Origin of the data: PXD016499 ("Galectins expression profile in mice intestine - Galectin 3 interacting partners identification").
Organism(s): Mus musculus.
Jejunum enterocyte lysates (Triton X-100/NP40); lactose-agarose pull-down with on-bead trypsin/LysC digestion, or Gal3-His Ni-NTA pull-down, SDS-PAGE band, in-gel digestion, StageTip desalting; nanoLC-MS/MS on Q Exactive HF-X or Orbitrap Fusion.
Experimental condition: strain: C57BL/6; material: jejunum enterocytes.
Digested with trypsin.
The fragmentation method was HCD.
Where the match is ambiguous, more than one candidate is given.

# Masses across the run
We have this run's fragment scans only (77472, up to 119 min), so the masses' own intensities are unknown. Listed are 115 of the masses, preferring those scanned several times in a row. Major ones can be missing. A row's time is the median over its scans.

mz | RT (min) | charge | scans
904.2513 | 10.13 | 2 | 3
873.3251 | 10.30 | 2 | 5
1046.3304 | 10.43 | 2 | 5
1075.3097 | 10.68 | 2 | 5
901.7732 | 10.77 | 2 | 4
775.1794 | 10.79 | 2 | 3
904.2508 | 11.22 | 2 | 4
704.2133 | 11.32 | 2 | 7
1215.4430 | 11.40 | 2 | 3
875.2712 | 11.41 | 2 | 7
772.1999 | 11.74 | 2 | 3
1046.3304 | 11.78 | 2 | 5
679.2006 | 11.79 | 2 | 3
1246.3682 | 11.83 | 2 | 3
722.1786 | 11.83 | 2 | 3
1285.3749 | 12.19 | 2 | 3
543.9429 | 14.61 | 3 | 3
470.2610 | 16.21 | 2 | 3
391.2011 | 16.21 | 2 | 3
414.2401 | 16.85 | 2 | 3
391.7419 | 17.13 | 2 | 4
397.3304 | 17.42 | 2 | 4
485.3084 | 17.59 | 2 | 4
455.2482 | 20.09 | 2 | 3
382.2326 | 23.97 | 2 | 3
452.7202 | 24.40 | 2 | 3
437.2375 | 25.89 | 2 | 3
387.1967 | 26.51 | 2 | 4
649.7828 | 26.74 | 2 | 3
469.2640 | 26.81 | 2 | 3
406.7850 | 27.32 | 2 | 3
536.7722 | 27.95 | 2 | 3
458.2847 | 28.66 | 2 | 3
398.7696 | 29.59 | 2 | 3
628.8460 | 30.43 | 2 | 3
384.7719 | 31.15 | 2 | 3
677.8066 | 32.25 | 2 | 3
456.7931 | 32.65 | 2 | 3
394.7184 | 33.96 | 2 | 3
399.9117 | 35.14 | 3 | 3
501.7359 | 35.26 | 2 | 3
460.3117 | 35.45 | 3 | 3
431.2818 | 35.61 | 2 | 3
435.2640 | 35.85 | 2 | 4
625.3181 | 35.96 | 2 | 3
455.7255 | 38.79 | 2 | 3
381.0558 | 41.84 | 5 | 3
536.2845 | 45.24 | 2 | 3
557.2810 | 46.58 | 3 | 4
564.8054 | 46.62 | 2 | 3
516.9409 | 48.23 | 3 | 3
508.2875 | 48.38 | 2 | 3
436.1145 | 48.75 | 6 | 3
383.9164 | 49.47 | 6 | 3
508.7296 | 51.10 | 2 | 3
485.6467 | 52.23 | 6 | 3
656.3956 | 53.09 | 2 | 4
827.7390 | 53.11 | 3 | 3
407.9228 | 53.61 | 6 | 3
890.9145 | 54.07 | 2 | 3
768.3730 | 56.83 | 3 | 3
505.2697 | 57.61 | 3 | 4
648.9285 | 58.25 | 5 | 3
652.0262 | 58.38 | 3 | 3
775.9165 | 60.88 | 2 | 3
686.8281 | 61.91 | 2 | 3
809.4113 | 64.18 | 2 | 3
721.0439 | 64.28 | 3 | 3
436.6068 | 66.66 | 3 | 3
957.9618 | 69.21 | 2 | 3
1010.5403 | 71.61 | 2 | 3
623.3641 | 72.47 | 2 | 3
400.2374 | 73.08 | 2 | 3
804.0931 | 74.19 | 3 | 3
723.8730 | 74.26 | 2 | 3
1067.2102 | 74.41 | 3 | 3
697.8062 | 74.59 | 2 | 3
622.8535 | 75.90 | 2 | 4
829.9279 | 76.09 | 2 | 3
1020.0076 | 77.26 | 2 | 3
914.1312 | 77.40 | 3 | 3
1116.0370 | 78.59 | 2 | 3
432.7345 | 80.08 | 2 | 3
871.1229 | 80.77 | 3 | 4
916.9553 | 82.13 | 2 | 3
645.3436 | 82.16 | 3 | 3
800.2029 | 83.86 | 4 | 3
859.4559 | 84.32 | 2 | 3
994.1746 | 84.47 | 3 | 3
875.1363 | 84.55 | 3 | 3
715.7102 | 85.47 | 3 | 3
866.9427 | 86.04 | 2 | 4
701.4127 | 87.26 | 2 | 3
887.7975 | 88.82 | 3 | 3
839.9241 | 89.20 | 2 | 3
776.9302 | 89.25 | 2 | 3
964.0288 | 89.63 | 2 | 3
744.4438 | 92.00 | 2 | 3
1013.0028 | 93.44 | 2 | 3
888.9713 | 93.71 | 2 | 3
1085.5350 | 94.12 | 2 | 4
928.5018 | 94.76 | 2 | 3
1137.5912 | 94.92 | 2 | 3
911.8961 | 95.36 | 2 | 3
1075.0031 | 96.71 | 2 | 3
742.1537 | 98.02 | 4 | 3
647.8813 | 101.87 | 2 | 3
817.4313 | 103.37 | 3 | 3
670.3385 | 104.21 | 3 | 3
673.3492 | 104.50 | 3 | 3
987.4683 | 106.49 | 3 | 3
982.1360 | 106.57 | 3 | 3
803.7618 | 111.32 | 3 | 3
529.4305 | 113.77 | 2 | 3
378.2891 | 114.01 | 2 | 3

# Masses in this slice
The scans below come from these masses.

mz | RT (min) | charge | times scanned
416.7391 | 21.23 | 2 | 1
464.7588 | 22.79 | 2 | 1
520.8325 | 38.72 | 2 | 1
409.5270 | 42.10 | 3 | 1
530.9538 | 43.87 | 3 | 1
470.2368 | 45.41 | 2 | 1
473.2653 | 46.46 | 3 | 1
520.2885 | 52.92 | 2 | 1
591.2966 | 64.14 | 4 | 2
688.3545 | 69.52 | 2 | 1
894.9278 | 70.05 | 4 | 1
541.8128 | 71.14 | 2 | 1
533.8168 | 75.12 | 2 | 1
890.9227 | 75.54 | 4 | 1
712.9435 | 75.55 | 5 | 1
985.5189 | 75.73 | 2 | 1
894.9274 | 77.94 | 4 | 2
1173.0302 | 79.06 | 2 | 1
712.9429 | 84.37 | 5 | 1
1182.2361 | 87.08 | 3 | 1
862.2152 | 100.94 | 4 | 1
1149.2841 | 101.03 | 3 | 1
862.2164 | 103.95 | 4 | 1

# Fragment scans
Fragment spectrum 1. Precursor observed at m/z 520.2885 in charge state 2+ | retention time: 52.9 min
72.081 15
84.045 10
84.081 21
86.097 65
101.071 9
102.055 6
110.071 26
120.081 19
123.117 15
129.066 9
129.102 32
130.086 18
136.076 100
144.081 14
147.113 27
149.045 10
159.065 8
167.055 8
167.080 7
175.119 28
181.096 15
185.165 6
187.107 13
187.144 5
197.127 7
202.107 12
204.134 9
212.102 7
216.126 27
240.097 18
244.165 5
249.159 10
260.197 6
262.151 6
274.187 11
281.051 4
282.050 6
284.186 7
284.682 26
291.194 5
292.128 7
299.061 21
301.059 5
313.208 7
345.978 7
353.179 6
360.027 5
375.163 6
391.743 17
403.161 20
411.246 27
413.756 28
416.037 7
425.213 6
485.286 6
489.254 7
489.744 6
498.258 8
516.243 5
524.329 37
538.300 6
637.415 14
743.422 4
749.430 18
Top hit: [Gln->pyro-Glu]-QQYILHVR (confidence 99%)
Identified fragments: y1 at 175.12 | y2 at 274.19 | y3 at 411.25 | y4 at 524.33 | y5 at 637.42 | b2 at 240.10 | b3 at 403.16 | b4 at 516.24 | a1 at 84.05 | a2 at 212.10 | a3 at 375.16 | int QY at 292.13 | imm V at 72.08 | imm L/I at 86.10 | imm Q at 101.07 | imm H at 110.07 | imm Y at 136.08

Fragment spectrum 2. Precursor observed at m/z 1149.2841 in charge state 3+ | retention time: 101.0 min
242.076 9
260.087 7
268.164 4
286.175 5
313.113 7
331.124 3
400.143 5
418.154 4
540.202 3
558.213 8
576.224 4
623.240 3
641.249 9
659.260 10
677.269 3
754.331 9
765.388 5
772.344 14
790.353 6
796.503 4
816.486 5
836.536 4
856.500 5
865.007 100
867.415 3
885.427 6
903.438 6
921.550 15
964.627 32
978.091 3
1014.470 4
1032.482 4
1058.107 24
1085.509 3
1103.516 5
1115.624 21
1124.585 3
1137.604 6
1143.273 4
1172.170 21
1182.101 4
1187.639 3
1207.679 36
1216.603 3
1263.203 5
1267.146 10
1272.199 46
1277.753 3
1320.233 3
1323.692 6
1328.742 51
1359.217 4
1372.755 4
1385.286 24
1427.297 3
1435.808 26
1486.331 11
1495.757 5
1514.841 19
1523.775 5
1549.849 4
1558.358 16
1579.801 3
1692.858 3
Top hit: DGSASGTTLLEALDC[Carbamidomethyl]ILPPTRPTDKPLRLPLQ (confidence 99%)
Identified fragments: y7 at 836.54 | y8 at 964.63 | y11 at 1277.75 | y14^2+ at 816.49 | y15^2+ at 865.01 | y16^2+ at 921.55 | y17^2+ at 978.09 | y18^2+ at 1058.11 | y19^2+ at 1115.62 | y20^2+ at 1172.17 | y21^2+ at 1207.68 | y22^2+ at 1272.20 | y23^2+ at 1328.74 | y24^2+ at 1385.29 | y25^2+ at 1435.81 | y26^2+ at 1486.33 | y27^2+ at 1514.84 | y28^2+ at 1558.36 | b3 at 260.09 | b4 at 331.12 | b5 at 418.15 | b7 at 576.22 | b8 at 677.27 | b9 at 790.35 | b10 at 903.44 | b11 at 1032.48 | b12 at 1103.52 | b13 at 1216.60 | y15-NH3^2+ at 856.50 | y22-H2O^2+ at 1263.20 | y23-NH3^2+ at 1320.23 | y25-NH3^2+ at 1427.30 | y28-NH3^2+ at 1549.85 | b3-H2O at 242.08 | b4-H2O at 313.11 | b5-H2O at 400.14 | b7-H2O at 558.21 | b8-H2O at 659.26 | b9-H2O at 772.34 | b10-H2O at 885.43 | b11-H2O at 1014.47 | b12-H2O at 1085.51 | prec-H2O^3+ at 1143.27

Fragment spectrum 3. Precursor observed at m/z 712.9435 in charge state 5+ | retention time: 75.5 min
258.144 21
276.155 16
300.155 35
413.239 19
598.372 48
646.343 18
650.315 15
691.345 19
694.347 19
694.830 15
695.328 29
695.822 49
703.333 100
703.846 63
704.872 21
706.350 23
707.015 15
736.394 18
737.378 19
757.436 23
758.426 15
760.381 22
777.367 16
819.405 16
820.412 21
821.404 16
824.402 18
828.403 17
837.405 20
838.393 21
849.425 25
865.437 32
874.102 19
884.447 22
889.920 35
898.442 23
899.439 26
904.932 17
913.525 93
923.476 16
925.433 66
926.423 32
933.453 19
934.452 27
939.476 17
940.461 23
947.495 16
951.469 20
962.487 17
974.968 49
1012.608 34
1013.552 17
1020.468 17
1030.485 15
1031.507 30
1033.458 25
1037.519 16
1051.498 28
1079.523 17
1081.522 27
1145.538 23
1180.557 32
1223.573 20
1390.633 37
Top hit: DVMQNHLLQM[Oxidation]LC[Carbamidomethyl]LVAMEKPATTGSDDVRDEK (confidence 90%)
Identified fragments: y2 at 276.16 | y5 at 646.34 | y9 at 1020.47 | y13 at 1390.63 | y13^2+ at 695.82 | y15^2+ at 824.40 | y16^2+ at 889.92 | y17^2+ at 925.43 | y18^2+ at 974.97 | y18^3+ at 650.32 | y19^2+ at 1031.51 | b7 at 838.39 | b8 at 951.47 | b9 at 1079.52 | y2-H2O at 258.14 | b8-H2O at 933.45 | b8-NH3 at 934.45 | a8 at 923.48
Further peaks fit a co-eluting peptide: IGELVGVLVNHFK (2+, m/z 712.92): b3 at 300.16 | b4 at 413.24 | y6 at 757.44 | y8 at 913.53

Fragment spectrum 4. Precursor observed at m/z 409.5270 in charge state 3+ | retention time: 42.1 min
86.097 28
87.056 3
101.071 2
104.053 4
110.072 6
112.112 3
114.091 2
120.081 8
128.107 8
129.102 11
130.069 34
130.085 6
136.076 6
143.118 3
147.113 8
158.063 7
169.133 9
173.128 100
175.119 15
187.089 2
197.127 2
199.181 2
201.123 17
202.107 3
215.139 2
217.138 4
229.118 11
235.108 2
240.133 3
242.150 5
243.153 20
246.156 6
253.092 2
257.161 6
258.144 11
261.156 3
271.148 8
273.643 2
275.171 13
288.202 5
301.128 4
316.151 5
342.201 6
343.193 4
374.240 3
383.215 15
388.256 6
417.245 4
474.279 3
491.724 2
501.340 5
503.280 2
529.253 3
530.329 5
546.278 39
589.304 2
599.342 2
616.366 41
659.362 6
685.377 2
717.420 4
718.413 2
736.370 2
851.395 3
Top hit: LMMDFDGKNR (confidence 90%)
Identified fragments: y1 at 175.12 | y4 at 474.28 | y5 at 589.30 | y6 at 736.37 | y7 at 851.40 | y8^2+ at 491.72 | a2 at 217.14 | imm L/I at 86.10 | imm N at 87.06 | imm M at 104.05 | imm F at 120.08

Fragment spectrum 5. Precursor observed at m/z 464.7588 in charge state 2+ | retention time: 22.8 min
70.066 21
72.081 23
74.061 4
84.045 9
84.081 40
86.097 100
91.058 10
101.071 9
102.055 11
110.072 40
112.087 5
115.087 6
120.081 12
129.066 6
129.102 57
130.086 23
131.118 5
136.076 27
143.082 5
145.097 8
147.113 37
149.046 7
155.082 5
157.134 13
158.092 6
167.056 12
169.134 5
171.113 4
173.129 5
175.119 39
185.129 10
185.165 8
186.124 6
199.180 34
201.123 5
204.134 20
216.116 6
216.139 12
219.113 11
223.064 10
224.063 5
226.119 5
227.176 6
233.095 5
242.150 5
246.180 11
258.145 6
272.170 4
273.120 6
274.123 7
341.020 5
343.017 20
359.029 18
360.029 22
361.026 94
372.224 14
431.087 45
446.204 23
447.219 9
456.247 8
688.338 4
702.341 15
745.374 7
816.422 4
Top hit: IISENPQK (confidence 85%)
Identified fragments: y1 at 147.11 | y3 at 372.22 | y6 at 702.34 | b2 at 227.18 | y1-H2O at 129.10 | y1-NH3 at 130.09 | y2-NH3 at 258.15 | a2 at 199.18 | prec-NH3^2+ at 456.25 | imm P at 70.07 | imm E-H2O at 84.05 | imm K-NH3 at 84.08 | imm L/I at 86.10 | imm Q at 101.07 | imm E at 102.06

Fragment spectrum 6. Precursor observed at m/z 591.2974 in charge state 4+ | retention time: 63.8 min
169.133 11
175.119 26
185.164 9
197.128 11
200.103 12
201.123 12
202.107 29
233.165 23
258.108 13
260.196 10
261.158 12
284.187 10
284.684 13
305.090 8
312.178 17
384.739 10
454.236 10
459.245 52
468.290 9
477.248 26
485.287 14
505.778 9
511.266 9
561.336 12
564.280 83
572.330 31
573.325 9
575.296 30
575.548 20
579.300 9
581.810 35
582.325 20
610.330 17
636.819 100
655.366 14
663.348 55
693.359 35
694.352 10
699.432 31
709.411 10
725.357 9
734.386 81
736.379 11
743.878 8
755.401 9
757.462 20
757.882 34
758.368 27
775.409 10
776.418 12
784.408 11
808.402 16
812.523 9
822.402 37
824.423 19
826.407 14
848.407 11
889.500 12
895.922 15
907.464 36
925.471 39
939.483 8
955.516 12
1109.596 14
Top hit: RPVLDREYQDIEEM[Oxidation]IFHR (confidence 99%)
Identified fragments: y1 at 175.12 | y2 at 312.18 | y3 at 459.25 | y4 at 572.33 | y6 at 848.41 | b9^2+ at 579.30 | b10^2+ at 636.82 | b11^2+ at 693.36 | b12^2+ at 757.88 | b13^2+ at 822.40 | b14^2+ at 895.92 | y5-CH4SO at 655.37 | y6-CH4SO at 784.41 | prec-CH4SO^4+ at 575.30 | prec-CH4SO^4+ M+1 at 575.55
Further peaks fit a co-eluting peptide: VPYHLVDTIAVSGC[Carbamidomethyl]LK (3+, m/z 591.32): b2 at 197.13 | y2 at 260.20 | y4 at 477.25 | y5 at 564.28 | b5 at 610.33 | y6 at 663.35 | y7 at 734.39 | b7 at 824.42 | b8 at 925.47 | b10 at 1109.60

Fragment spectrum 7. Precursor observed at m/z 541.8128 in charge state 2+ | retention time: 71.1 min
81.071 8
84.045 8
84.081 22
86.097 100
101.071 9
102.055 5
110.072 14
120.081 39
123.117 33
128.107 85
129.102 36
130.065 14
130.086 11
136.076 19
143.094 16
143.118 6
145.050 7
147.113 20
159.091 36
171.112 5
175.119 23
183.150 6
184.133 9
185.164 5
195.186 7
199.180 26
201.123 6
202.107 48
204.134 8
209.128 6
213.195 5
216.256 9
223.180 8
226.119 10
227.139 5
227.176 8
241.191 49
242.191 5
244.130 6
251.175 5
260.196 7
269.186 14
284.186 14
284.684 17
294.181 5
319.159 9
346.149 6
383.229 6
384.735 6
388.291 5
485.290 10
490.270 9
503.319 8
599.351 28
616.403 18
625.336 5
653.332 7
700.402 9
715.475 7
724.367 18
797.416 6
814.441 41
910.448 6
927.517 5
Top hit: [Acetyl]-IINTPEVVR (confidence 70%)
Identified fragments: y1 at 175.12 | y5 at 599.35 | y6 at 700.40 | y7 at 814.44 | y8 at 927.52 | b2 at 269.19 | b3 at 383.23 | y7-NH3 at 797.42 | b2-H2O at 251.18 | a1 at 128.11 | a2 at 241.19 | imm E-H2O at 84.05 | imm L/I at 86.10 | imm E at 102.06

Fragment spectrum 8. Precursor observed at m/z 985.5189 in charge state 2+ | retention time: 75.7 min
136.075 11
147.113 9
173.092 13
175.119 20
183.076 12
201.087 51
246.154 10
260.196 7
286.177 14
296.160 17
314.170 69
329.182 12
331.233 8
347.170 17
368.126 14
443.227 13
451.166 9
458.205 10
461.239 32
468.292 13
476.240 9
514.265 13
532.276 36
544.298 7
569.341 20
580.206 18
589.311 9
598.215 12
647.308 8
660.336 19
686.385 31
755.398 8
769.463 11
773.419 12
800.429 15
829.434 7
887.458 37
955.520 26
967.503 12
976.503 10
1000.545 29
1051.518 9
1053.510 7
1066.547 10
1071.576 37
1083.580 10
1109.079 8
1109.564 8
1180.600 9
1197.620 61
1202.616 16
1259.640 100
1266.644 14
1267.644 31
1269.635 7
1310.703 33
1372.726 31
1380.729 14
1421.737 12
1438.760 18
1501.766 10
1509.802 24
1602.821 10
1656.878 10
Top hit: [Acetyl]-SALFAQINQGESITHALK (confidence 85%)
Identified fragments: y1 at 147.11 | y2 at 260.20 | y3 at 331.23 | y4 at 468.29 | y5 at 569.34 | y7 at 769.46 | y9 at 955.52 | y10 at 1083.58 | y11 at 1197.62 | y12 at 1310.70 | y13 at 1438.76 | y14 at 1509.80 | y14^2+ at 755.40 | y15 at 1656.88 | b2 at 201.09 | b3 at 314.17 | b4 at 461.24 | b5 at 532.28 | b6 at 660.34 | b7 at 773.42 | b8 at 887.46 | y10-NH3 at 1066.55 | y11-NH3 at 1180.60 | y13-NH3 at 1421.74 | b2-H2O at 183.08 | b3-H2O at 296.16 | b4-H2O at 443.23 | b5-H2O at 514.27 | a2 at 173.09 | a3 at 286.18 | int FAQ at 347.17

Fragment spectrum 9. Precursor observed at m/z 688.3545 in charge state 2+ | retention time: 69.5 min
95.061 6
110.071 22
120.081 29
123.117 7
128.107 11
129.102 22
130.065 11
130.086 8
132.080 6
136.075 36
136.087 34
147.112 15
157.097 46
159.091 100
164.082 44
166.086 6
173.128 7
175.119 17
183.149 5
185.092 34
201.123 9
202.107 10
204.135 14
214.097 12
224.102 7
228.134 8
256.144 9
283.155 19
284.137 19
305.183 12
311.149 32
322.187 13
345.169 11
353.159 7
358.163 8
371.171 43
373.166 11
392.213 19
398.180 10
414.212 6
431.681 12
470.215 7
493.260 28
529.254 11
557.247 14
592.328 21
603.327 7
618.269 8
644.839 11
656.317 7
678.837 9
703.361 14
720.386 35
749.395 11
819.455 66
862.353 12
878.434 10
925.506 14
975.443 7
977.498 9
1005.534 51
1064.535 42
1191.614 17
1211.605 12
Top hit: SPWWVQVTSTGK (confidence 99%)
Identified fragments: y1 at 147.11 | y2 at 204.14 | y3 at 305.18 | y4 at 392.21 | y5 at 493.26 | y6 at 592.33 | y7 at 720.39 | y8 at 819.46 | y9 at 1005.53 | y10 at 1191.61 | y11^2+ at 644.84 | b2 at 185.09 | b3 at 371.17 | b4 at 557.25 | b5 at 656.32 | y1-H2O at 129.10 | y1-NH3 at 130.09 | y7-NH3 at 703.36 | b3-H2O at 353.16 | a2 at 157.10 | a4 at 529.25 | int VT-CO at 173.13 | int VT at 201.12 | int VQ at 228.13 | int PW-CO at 256.14 | int PW at 284.14 | int WW-CO at 345.17 | int WW at 373.17 | int WVQ at 414.21 | int PWW at 470.22 | imm W at 159.09

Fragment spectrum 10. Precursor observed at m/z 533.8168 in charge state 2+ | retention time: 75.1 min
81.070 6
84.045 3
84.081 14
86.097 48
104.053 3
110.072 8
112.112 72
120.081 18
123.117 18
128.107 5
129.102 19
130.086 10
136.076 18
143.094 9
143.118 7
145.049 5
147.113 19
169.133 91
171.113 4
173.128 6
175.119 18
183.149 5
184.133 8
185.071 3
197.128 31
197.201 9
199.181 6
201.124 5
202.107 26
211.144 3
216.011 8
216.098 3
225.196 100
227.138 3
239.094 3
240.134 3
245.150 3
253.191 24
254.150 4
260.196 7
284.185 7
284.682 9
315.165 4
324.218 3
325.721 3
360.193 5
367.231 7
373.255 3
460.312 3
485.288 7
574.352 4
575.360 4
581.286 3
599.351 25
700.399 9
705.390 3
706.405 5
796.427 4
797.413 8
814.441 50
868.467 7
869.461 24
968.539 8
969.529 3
Top hit: [Delta:H(2)C(2)]-IINTPEVVR (confidence 75%)
Identified fragments: y1 at 175.12 | y3 at 373.26 | y5 at 599.35 | y6 at 700.40 | y7 at 814.44 | b2 at 253.19 | b3 at 367.23 | y7-H2O at 796.43 | y7-NH3 at 797.41 | a1 at 112.11 | a2 at 225.20 | int NT at 216.10 | imm E-H2O at 84.05 | imm L/I at 86.10

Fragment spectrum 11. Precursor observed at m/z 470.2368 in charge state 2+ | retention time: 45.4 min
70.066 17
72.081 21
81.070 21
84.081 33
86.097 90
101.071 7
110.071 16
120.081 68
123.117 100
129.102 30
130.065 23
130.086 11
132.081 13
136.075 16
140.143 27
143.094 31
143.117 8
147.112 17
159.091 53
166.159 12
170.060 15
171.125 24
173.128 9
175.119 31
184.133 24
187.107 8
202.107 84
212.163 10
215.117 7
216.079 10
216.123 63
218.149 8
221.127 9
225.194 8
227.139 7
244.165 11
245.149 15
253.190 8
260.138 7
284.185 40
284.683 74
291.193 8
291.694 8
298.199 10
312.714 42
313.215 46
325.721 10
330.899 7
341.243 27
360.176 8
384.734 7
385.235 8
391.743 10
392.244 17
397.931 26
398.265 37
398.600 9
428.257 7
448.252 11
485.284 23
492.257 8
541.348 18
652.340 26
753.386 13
Top hit: WTGFSSVR (confidence 99%)
Identified fragments: y1 at 175.12 | y4 at 448.25 | y6 at 652.34 | y7 at 753.39 | a2 at 260.14 | imm V at 72.08 | imm F at 120.08 | imm W at 159.09

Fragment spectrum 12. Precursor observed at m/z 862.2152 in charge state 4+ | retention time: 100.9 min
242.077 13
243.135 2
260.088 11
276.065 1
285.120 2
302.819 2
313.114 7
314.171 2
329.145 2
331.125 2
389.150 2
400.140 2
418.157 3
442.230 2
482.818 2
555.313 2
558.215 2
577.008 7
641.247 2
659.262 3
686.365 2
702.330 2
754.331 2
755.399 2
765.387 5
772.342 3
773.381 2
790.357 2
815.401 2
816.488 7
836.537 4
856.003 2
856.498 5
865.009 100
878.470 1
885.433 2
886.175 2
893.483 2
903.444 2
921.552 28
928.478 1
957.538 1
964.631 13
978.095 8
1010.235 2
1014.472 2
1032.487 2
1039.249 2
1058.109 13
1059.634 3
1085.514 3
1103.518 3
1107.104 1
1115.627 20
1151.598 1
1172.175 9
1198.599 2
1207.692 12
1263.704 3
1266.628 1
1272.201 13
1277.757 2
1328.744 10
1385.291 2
The same neutral mass as scan 2, at another charge and at about the same time. The peaks in common include scan 2's y17^2+, y18^2+, y19^2+, y20^2+, y21^2+, y22^2+, y23^2+ and y24^2+.
Top hit: DGSASGTTLLEALDC[Carbamidomethyl]ILPPTRPTDKPLRLPLQ (confidence 99%)
Identified fragments: y7 at 836.54 | y8 at 964.63 | y8^2+ at 482.82 | y11 at 1277.76 | y14^2+ at 816.49 | y15^2+ at 865.01 | y15^3+ at 577.01 | y16^2+ at 921.55 | y17^2+ at 978.10 | y18^2+ at 1058.11 | y19^2+ at 1115.63 | y20^2+ at 1172.18 | y21^2+ at 1207.69 | y22^2+ at 1272.20 | y23^2+ at 1328.74 | y23^3+ at 886.18 | y24^2+ at 1385.29 | y25^3+ at 957.54 | y27^3+ at 1010.24 | y28^3+ at 1039.25 | b3 at 260.09 | b4 at 331.13 | b5 at 418.16 | b9 at 790.36 | b10 at 903.44 | b11 at 1032.49 | b12 at 1103.52 | y2-NH3 at 243.14 | y15-H2O^2+ at 856.00 | y15-NH3^2+ at 856.50 | y19-NH3^2+ at 1107.10 | y22-NH3^2+ at 1263.70 | b3-H2O at 242.08 | b4-H2O at 313.11 | b7-H2O at 558.22 | b8-H2O at 659.26 | b9-H2O at 772.34 | b10-H2O at 885.43 | b11-H2O at 1014.47 | b12-H2O at 1085.51 | b13-H2O at 1198.60 | int DC[Carbamidomethyl] at 276.07 | int LEA at 314.17 | int LDC[Carbamidomethyl] at 389.15 | int PTDK at 442.23

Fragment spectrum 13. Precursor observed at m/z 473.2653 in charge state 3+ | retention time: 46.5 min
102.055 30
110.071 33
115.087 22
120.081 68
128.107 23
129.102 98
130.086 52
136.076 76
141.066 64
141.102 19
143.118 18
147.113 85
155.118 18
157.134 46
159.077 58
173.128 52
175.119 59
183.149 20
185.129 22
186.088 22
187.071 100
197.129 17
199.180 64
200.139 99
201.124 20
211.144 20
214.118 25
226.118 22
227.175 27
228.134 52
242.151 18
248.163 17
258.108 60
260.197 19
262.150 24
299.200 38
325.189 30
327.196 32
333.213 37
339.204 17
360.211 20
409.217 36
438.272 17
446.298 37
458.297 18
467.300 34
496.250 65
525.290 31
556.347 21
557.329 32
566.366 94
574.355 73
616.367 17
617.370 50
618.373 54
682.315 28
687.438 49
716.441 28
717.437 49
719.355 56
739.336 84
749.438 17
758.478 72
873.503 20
Top hit: KPQLVIGGESFSR (confidence 99%)
Identified fragments: y1 at 175.12 | y2 at 262.15 | y3 at 409.22 | y4 at 496.25 | y6 at 682.32 | y7 at 739.34 | b4 at 467.30 | b5 at 566.37 | imm E at 102.06 | imm F at 120.08

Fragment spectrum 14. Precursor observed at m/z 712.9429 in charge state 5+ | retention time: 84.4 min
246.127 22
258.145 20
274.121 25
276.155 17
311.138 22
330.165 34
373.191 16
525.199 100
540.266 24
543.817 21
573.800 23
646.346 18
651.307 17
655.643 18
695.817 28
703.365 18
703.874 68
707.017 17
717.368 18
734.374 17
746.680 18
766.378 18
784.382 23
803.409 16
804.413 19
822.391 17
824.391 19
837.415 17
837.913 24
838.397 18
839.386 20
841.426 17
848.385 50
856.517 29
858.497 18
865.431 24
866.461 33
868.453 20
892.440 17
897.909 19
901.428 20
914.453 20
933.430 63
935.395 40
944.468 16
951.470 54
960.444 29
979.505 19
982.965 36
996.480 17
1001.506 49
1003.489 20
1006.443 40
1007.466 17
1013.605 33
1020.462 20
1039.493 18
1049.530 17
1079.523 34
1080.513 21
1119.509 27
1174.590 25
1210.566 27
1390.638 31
The same precursor as scan 3, but 9 min later. A modification may sit on another residue here, which would move the fragments between the two sites. Recurring here: scan 3's b8, b9, y2, y5, y9, y13, y13^2+ and y15^2+.
Top hit: DVMQNHLLQMLC[Carbamidomethyl]LVAM[Oxidation]EKPATTGSDDVRDEK (confidence 90%)
Identified fragments: y2 at 276.16 | y5 at 646.35 | y9 at 1020.46 | y13 at 1390.64 | y13^2+ at 695.82 | y15^2+ at 824.39 | y16^2+ at 897.91 | y17^2+ at 933.43 | y18^2+ at 982.97 | y18^3+ at 655.64 | y19^2+ at 1039.49 | y20^2+ at 1119.51 | y20^3+ at 746.68 | y21^3+ at 784.38 | b7 at 838.40 | b8 at 951.47 | b9 at 1079.52 | b9^2+ at 540.27 | b10 at 1210.57 | y2-H2O at 258.15 | y17-CH4SO^2+ at 901.43 | int LQM at 373.19

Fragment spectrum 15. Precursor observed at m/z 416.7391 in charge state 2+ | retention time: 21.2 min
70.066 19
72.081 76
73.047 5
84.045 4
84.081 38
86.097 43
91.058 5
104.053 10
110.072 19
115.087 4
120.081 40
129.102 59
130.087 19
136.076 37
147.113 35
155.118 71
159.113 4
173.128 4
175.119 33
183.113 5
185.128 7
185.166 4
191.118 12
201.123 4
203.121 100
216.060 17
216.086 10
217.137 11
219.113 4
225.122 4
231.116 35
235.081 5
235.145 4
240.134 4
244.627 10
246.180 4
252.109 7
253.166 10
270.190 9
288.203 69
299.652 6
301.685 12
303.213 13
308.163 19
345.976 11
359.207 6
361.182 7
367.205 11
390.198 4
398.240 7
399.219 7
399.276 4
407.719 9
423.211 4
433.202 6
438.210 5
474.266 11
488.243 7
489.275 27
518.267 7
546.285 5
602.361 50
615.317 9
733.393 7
Top hit: VMLADRK (confidence 90%)
Identified fragments: y1 at 147.11 | y2 at 303.21 | y4 at 489.28 | y5 at 602.36 | y5^2+ at 301.69 | y6 at 733.39 | y6^2+ at 367.21 | b2 at 231.12 | y1-H2O at 129.10 | y1-NH3 at 130.09 | a2 at 203.12 | imm V at 72.08 | imm K-NH3 at 84.08 | imm L/I at 86.10 | imm M at 104.05

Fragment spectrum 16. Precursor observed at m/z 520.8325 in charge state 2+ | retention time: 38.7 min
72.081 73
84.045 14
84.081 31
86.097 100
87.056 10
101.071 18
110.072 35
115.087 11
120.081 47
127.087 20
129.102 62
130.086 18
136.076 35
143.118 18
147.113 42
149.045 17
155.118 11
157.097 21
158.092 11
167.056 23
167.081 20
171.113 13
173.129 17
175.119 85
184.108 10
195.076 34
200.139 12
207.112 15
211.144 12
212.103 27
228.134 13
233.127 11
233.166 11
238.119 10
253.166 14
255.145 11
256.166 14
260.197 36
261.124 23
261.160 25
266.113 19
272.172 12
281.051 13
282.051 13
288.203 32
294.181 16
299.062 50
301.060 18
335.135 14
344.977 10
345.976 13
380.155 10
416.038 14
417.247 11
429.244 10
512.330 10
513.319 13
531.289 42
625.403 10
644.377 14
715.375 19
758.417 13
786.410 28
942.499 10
Top hit: LRELLIQR (confidence 90%)
Identified fragments: y1 at 175.12 | b5 at 625.40 | y1-NH3 at 158.09 | b2-NH3 at 253.17 | imm E-H2O at 84.05 | imm L/I at 86.10 | imm Q at 101.07

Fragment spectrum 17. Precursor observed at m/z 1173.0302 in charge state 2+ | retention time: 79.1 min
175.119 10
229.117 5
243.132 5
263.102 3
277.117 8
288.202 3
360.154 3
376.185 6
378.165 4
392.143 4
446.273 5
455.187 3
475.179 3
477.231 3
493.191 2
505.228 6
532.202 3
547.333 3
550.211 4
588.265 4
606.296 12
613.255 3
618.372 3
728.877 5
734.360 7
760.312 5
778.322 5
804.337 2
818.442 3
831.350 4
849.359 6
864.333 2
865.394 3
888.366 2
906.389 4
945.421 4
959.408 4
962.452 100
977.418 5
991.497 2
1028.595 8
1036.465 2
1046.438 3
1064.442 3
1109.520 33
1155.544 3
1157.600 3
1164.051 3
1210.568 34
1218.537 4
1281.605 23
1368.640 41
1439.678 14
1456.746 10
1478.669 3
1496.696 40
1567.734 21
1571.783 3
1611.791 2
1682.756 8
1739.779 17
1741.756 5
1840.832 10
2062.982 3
Top hit: LDFETGDAGASATFPMQC[Carbamidomethyl]SALR (confidence 99%)
Identified fragments: y1 at 175.12 | y2 at 288.20 | y4 at 446.27 | y5 at 606.30 | y6 at 734.36 | y7 at 865.39 | y8 at 962.45 | y9 at 1109.52 | y10 at 1210.57 | y11 at 1281.61 | y12 at 1368.64 | y13 at 1439.68 | y14 at 1496.70 | y15 at 1567.73 | y16 at 1682.76 | y18 at 1840.83 | b2 at 229.12 | b3 at 376.19 | b4 at 505.23 | b7 at 778.32 | b8 at 849.36 | b9 at 906.39 | b10 at 977.42 | b11 at 1064.44 | y8-NH3 at 945.42 | y14-H2O at 1478.67 | b5-H2O at 588.27 | b7-H2O at 760.31 | b8-H2O at 831.35 | b9-H2O at 888.37 | b10-H2O at 959.41 | b11-H2O at 1046.44 | a4 at 477.23 | int DF at 263.10 | int FE at 277.12 | int FET-H2O at 360.15 | int FET at 378.17 | int DFE at 392.14 | int DFET at 493.19

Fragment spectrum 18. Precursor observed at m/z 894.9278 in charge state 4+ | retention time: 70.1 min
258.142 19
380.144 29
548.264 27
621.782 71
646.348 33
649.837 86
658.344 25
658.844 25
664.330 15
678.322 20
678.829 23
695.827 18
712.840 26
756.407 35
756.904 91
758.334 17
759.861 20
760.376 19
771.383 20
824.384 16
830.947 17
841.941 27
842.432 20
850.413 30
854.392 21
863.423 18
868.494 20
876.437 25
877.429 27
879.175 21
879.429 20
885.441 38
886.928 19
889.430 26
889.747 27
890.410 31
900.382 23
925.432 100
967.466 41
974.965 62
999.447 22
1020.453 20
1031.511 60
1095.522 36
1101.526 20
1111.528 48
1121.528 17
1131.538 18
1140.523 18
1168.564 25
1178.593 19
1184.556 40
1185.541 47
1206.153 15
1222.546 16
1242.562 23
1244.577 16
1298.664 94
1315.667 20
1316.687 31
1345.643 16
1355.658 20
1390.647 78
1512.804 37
Relative to scan 3, this peptide measures about 16.00 Da heavier. Recurring here: scan 3's y5, y9, y13, y13^2+, y15^2+, y17^2+, y18^2+ and y19^2+. Shifted by that mass: that scan's b7 to 854.39, b8 to 967.47, b9 to 1095.52.
Top hit: DVM[Oxidation]QNHLLQM[Oxidation]LC[Carbamidomethyl]LVAMEKPATTGSDDVRDEK (confidence 99%)
Identified fragments: y5 at 646.35 | y9 at 1020.45 | y10 at 1121.53 | y11 at 1222.55 | y13 at 1390.65 | y13^2+ at 695.83 | y14^2+ at 759.86 | y15^2+ at 824.38 | y17^2+ at 925.43 | y18^2+ at 974.97 | y19^2+ at 1031.51 | y20^2+ at 1111.53 | b7 at 854.39 | b8 at 967.47 | b9 at 1095.52 | b9^2+ at 548.26 | b10 at 1242.56 | b10^2+ at 621.78 | b11 at 1355.66 | b11^2+ at 678.32 | b12^2+ at 758.33 | y2-H2O at 258.14 | prec-H2O^4+ at 890.41 | b11^2+ M+1 at 678.83

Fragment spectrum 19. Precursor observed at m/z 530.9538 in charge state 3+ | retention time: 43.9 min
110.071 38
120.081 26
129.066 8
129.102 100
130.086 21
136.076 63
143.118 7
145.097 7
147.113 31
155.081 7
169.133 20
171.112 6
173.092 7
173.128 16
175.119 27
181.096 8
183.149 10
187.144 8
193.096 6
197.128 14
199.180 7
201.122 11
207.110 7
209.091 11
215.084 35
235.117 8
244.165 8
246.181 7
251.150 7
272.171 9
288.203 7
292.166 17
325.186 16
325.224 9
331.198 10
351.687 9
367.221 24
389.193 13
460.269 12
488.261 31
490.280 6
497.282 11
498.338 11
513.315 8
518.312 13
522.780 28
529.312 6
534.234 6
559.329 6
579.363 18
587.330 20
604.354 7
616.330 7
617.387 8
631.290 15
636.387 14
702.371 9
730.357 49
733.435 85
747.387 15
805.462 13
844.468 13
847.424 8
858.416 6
Top hit: C[Pyro-carbamidomethyl]VYKPVQPGPHVVK (confidence 70%)
Identified fragments: y1 at 147.11 | y2 at 246.18 | y3^2+ at 173.13 | y5 at 579.36 | y6 at 636.39 | y7 at 733.44 | y7^2+ at 367.22 | y10^2+ at 529.31 | b4 at 534.23 | b5 at 631.29 | b6 at 730.36 | b7 at 858.42 | y1-H2O at 129.10 | y1-NH3 at 130.09 | y8-NH3 at 844.47 | a2 at 215.08 | int PG at 155.08 | int PV-CO at 169.13 | int PV at 197.13 | int PH at 235.12 | int YK at 292.17 | int PVQ at 325.19 | int KPV at 325.22 | int PGPH at 389.19 | int PGPHV at 488.26 | int PGPHVV at 587.33 | imm H at 110.07 | imm Y at 136.08

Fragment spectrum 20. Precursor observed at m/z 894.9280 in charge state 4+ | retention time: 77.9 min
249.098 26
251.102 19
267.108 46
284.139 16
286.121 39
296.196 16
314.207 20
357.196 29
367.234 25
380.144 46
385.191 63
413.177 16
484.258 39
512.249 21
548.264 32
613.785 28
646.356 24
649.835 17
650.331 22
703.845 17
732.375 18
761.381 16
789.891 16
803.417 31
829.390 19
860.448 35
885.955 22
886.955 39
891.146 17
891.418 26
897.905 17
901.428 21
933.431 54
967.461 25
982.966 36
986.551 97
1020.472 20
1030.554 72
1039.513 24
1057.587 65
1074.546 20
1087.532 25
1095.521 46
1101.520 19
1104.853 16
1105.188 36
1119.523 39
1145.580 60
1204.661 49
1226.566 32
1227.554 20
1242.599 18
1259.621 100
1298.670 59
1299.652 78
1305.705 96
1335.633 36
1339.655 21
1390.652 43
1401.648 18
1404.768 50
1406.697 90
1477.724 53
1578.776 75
The same precursor as scan 18, but 8 min later. A modification may sit on another residue here, which would move the fragments between the two sites. The peaks in common include scan 18's b8, b9, b9^2+, y5, y9 and y13.
Top hit: DVM[Oxidation]QNHLLQMLC[Carbamidomethyl]LVAM[Oxidation]EKPATTGSDDVRDEK (confidence 90%)
Identified fragments: y5 at 646.36 | y6 at 761.38 | y9 at 1020.47 | y13 at 1390.65 | y16^2+ at 897.91 | y17^2+ at 933.43 | y18^2+ at 982.97 | y19^2+ at 1039.51 | y20^2+ at 1119.52 | b8 at 967.46 | b9 at 1095.52 | b9^2+ at 548.26 | b10 at 1226.57 | b10^2+ at 613.79 | b11 at 1339.66 | y17-CH4SO^2+ at 901.43 | y20-CH4SO^2+ at 1087.53

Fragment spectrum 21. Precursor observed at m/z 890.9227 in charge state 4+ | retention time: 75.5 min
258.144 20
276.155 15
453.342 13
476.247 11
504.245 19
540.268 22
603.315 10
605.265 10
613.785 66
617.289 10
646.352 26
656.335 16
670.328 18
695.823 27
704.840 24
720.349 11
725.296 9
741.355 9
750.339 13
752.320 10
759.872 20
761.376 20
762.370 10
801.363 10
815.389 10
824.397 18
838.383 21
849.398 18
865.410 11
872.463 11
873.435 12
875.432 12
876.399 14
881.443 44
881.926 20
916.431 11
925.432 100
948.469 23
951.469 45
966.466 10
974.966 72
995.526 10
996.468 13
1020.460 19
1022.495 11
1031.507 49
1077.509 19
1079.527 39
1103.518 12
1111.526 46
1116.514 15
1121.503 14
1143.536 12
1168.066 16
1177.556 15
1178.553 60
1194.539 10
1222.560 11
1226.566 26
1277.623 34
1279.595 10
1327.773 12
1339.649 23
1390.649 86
The same neutral mass as scan 14, in a different charge state, but 9 min earlier. A modification may sit on another residue here, which would move the fragments between the two sites. Shared peaks include scan 14's b9, b9^2+, y2, y5, y9, y13, y13^2+ and y15^2+.
Top hit: DVMQNHLLQM[Oxidation]LC[Carbamidomethyl]LVAMEKPATTGSDDVRDEK (confidence 99%)
Identified fragments: y2 at 276.16 | y5 at 646.35 | y6 at 761.38 | y7 at 876.40 | y9 at 1020.46 | y10 at 1121.50 | y11 at 1222.56 | y13 at 1390.65 | y13^2+ at 695.82 | y14^2+ at 759.87 | y15^2+ at 824.40 | y17^2+ at 925.43 | y17^3+ at 617.29 | y18^2+ at 974.97 | y19^2+ at 1031.51 | y20^2+ at 1111.53 | y20^3+ at 741.36 | y21^2+ at 1168.07 | b6 at 725.30 | b7 at 838.38 | b8 at 951.47 | b9 at 1079.53 | b9^2+ at 540.27 | b10 at 1226.57 | b10^2+ at 613.79 | b11 at 1339.65 | b11^2+ at 670.33 | b12^2+ at 750.34 | y2-H2O at 258.14 | y15-H2O^2+ at 815.39 | y17-H2O^2+ at 916.43 | y18-NH3^2+ at 966.47 | y19-H2O^2+ at 1022.50 | b10-NH3^2+ at 605.27 | b18-NH3^2+ at 1077.51
Further peaks fit a co-eluting peptide: VGGEFFFDPQPTDAPR (2+, m/z 890.42): y6 at 656.34 | y8 at 881.44 | y9 at 996.47 | y10 at 1143.54

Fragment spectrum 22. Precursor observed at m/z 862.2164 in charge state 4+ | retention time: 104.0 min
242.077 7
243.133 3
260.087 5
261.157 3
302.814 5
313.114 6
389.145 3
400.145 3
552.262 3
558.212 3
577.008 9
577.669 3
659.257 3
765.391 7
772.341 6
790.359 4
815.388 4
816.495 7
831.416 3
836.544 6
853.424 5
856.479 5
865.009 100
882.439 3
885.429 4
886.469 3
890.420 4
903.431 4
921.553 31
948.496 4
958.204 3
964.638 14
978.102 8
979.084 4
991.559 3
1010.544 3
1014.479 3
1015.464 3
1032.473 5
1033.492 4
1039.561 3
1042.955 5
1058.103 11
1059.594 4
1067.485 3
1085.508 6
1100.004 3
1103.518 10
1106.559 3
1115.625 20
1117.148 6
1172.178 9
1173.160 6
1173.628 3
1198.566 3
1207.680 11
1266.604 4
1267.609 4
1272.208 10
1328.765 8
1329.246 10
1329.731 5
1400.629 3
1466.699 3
The same precursor as scan 12, but 3 min later. Recurring here: that scan's y16^2+, y17^2+, y18^2+, y19^2+, y20^2+, y21^2+, y22^2+ and y23^2+.
Top hit: DGSASGTTLLEALDC[Carbamidomethyl]ILPPTRPTDKPLRLPLQ (confidence 90%)
Identified fragments: y7 at 836.54 | y8 at 964.64 | y14^2+ at 816.50 | y15^2+ at 865.01 | y15^3+ at 577.01 | y16^2+ at 921.55 | y17^2+ at 978.10 | y18^2+ at 1058.10 | y19^2+ at 1115.63 | y20^2+ at 1172.18 | y21^2+ at 1207.68 | y22^2+ at 1272.21 | y23^2+ at 1328.77 | b3 at 260.09 | b9 at 790.36 | b10 at 903.43 | b11 at 1032.47 | b12 at 1103.52 | y2-NH3 at 243.13 | b3-H2O at 242.08 | b4-H2O at 313.11 | b5-H2O at 400.15 | b7-H2O at 558.21 | b8-H2O at 659.26 | b9-H2O at 772.34 | b10-H2O at 885.43 | b11-H2O at 1014.48 | b12-H2O at 1085.51

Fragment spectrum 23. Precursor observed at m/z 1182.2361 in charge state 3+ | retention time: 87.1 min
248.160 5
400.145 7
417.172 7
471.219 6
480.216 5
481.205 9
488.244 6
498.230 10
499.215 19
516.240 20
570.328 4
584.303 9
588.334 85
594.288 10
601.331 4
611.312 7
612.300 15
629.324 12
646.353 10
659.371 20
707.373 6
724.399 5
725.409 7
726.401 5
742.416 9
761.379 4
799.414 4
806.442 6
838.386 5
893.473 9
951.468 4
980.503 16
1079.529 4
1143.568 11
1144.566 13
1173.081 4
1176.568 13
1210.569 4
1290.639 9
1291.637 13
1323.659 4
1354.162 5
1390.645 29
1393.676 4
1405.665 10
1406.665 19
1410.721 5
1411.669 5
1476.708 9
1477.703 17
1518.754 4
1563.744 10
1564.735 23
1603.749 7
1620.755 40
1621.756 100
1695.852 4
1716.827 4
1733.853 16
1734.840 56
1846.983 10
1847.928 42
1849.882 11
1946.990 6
Against scan 21, the neutral mass is about 15.98 Da lighter. Shared peaks include scan 21's b7, b8, b9, y5, y6 and y13. Moved by the same mass: scan 21's b10 to 1210.57, b11 to 1323.66.
Top hit: DVMQNHLLQMLC[Carbamidomethyl]LVAMEKPATTGSDDVRDEK (confidence 90%)
Identified fragments: y5 at 646.35 | y6 at 761.38 | y13 at 1390.65 | y14 at 1518.75 | y17 at 1849.88 | y24^2+ at 1354.16 | y25^2+ at 1410.72 | b7 at 838.39 | b8 at 951.47 | b9 at 1079.53 | b10 at 1210.57 | b11 at 1323.66 | b14 at 1695.85 | b23^2+ at 1291.64 | y5-NH3 at 629.32 | prec-NH3^3+ at 1176.57
Further peaks fit a co-eluting peptide: SSAGNVLLGSADFYSSFAPGSVTK (2+, m/z 1181.58): y2 at 248.16 | b5 at 417.17 | b6 at 516.24 | y6 at 588.33 | y7 at 659.37 | y8 at 806.44 | y9 at 893.47 | y10 at 980.50 | y11 at 1143.57 | y12 at 1290.64 | y13 at 1405.67 | y14 at 1476.71 | y15 at 1563.74 | y16 at 1620.76

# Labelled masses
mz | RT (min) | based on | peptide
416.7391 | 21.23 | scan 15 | VMLADRK
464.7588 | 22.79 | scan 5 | IISENPQK
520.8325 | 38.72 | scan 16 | LRELLIQR
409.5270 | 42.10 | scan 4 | LMMDFDGKNR
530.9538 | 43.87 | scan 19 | C[Pyro-carbamidomethyl]VYKPVQPGPHVVK (uncertain)
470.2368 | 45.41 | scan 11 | WTGFSSVR
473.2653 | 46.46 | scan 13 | KPQLVIGGESFSR
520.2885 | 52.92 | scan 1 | [Gln->pyro-Glu]-QQYILHVR
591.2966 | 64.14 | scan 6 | RPVLDREYQDIEEM[Oxidation]IFHR
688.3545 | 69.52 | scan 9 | SPWWVQVTSTGK
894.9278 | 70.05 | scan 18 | DVM[Oxidation]QNHLLQM[Oxidation]LC[Carbamidomethyl]LVAMEKPATTGSDDVRDEK
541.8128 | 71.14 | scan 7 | [Acetyl]-IINTPEVVR (uncertain)
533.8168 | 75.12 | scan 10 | [Delta:H(2)C(2)]-IINTPEVVR (uncertain)
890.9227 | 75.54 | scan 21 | DVMQNHLLQM[Oxidation]LC[Carbamidomethyl]LVAMEKPATTGSDDVRDEK
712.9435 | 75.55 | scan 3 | DVMQNHLLQM[Oxidation]LC[Carbamidomethyl]LVAMEKPATTGSDDVRDEK
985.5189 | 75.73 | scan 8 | [Acetyl]-SALFAQINQGESITHALK
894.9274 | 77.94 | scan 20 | DVM[Oxidation]QNHLLQMLC[Carbamidomethyl]LVAM[Oxidation]EKPATTGSDDVRDEK
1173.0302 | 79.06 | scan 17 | LDFETGDAGASATFPMQC[Carbamidomethyl]SALR
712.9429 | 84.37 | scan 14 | DVMQNHLLQMLC[Carbamidomethyl]LVAM[Oxidation]EKPATTGSDDVRDEK
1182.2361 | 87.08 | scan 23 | DVMQNHLLQMLC[Carbamidomethyl]LVAMEKPATTGSDDVRDEK
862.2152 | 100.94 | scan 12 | DGSASGTTLLEALDC[Carbamidomethyl]ILPPTRPTDKPLRLPLQ
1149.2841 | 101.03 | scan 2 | DGSASGTTLLEALDC[Carbamidomethyl]ILPPTRPTDKPLRLPLQ
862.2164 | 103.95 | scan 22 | DGSASGTTLLEALDC[Carbamidomethyl]ILPPTRPTDKPLRLPLQ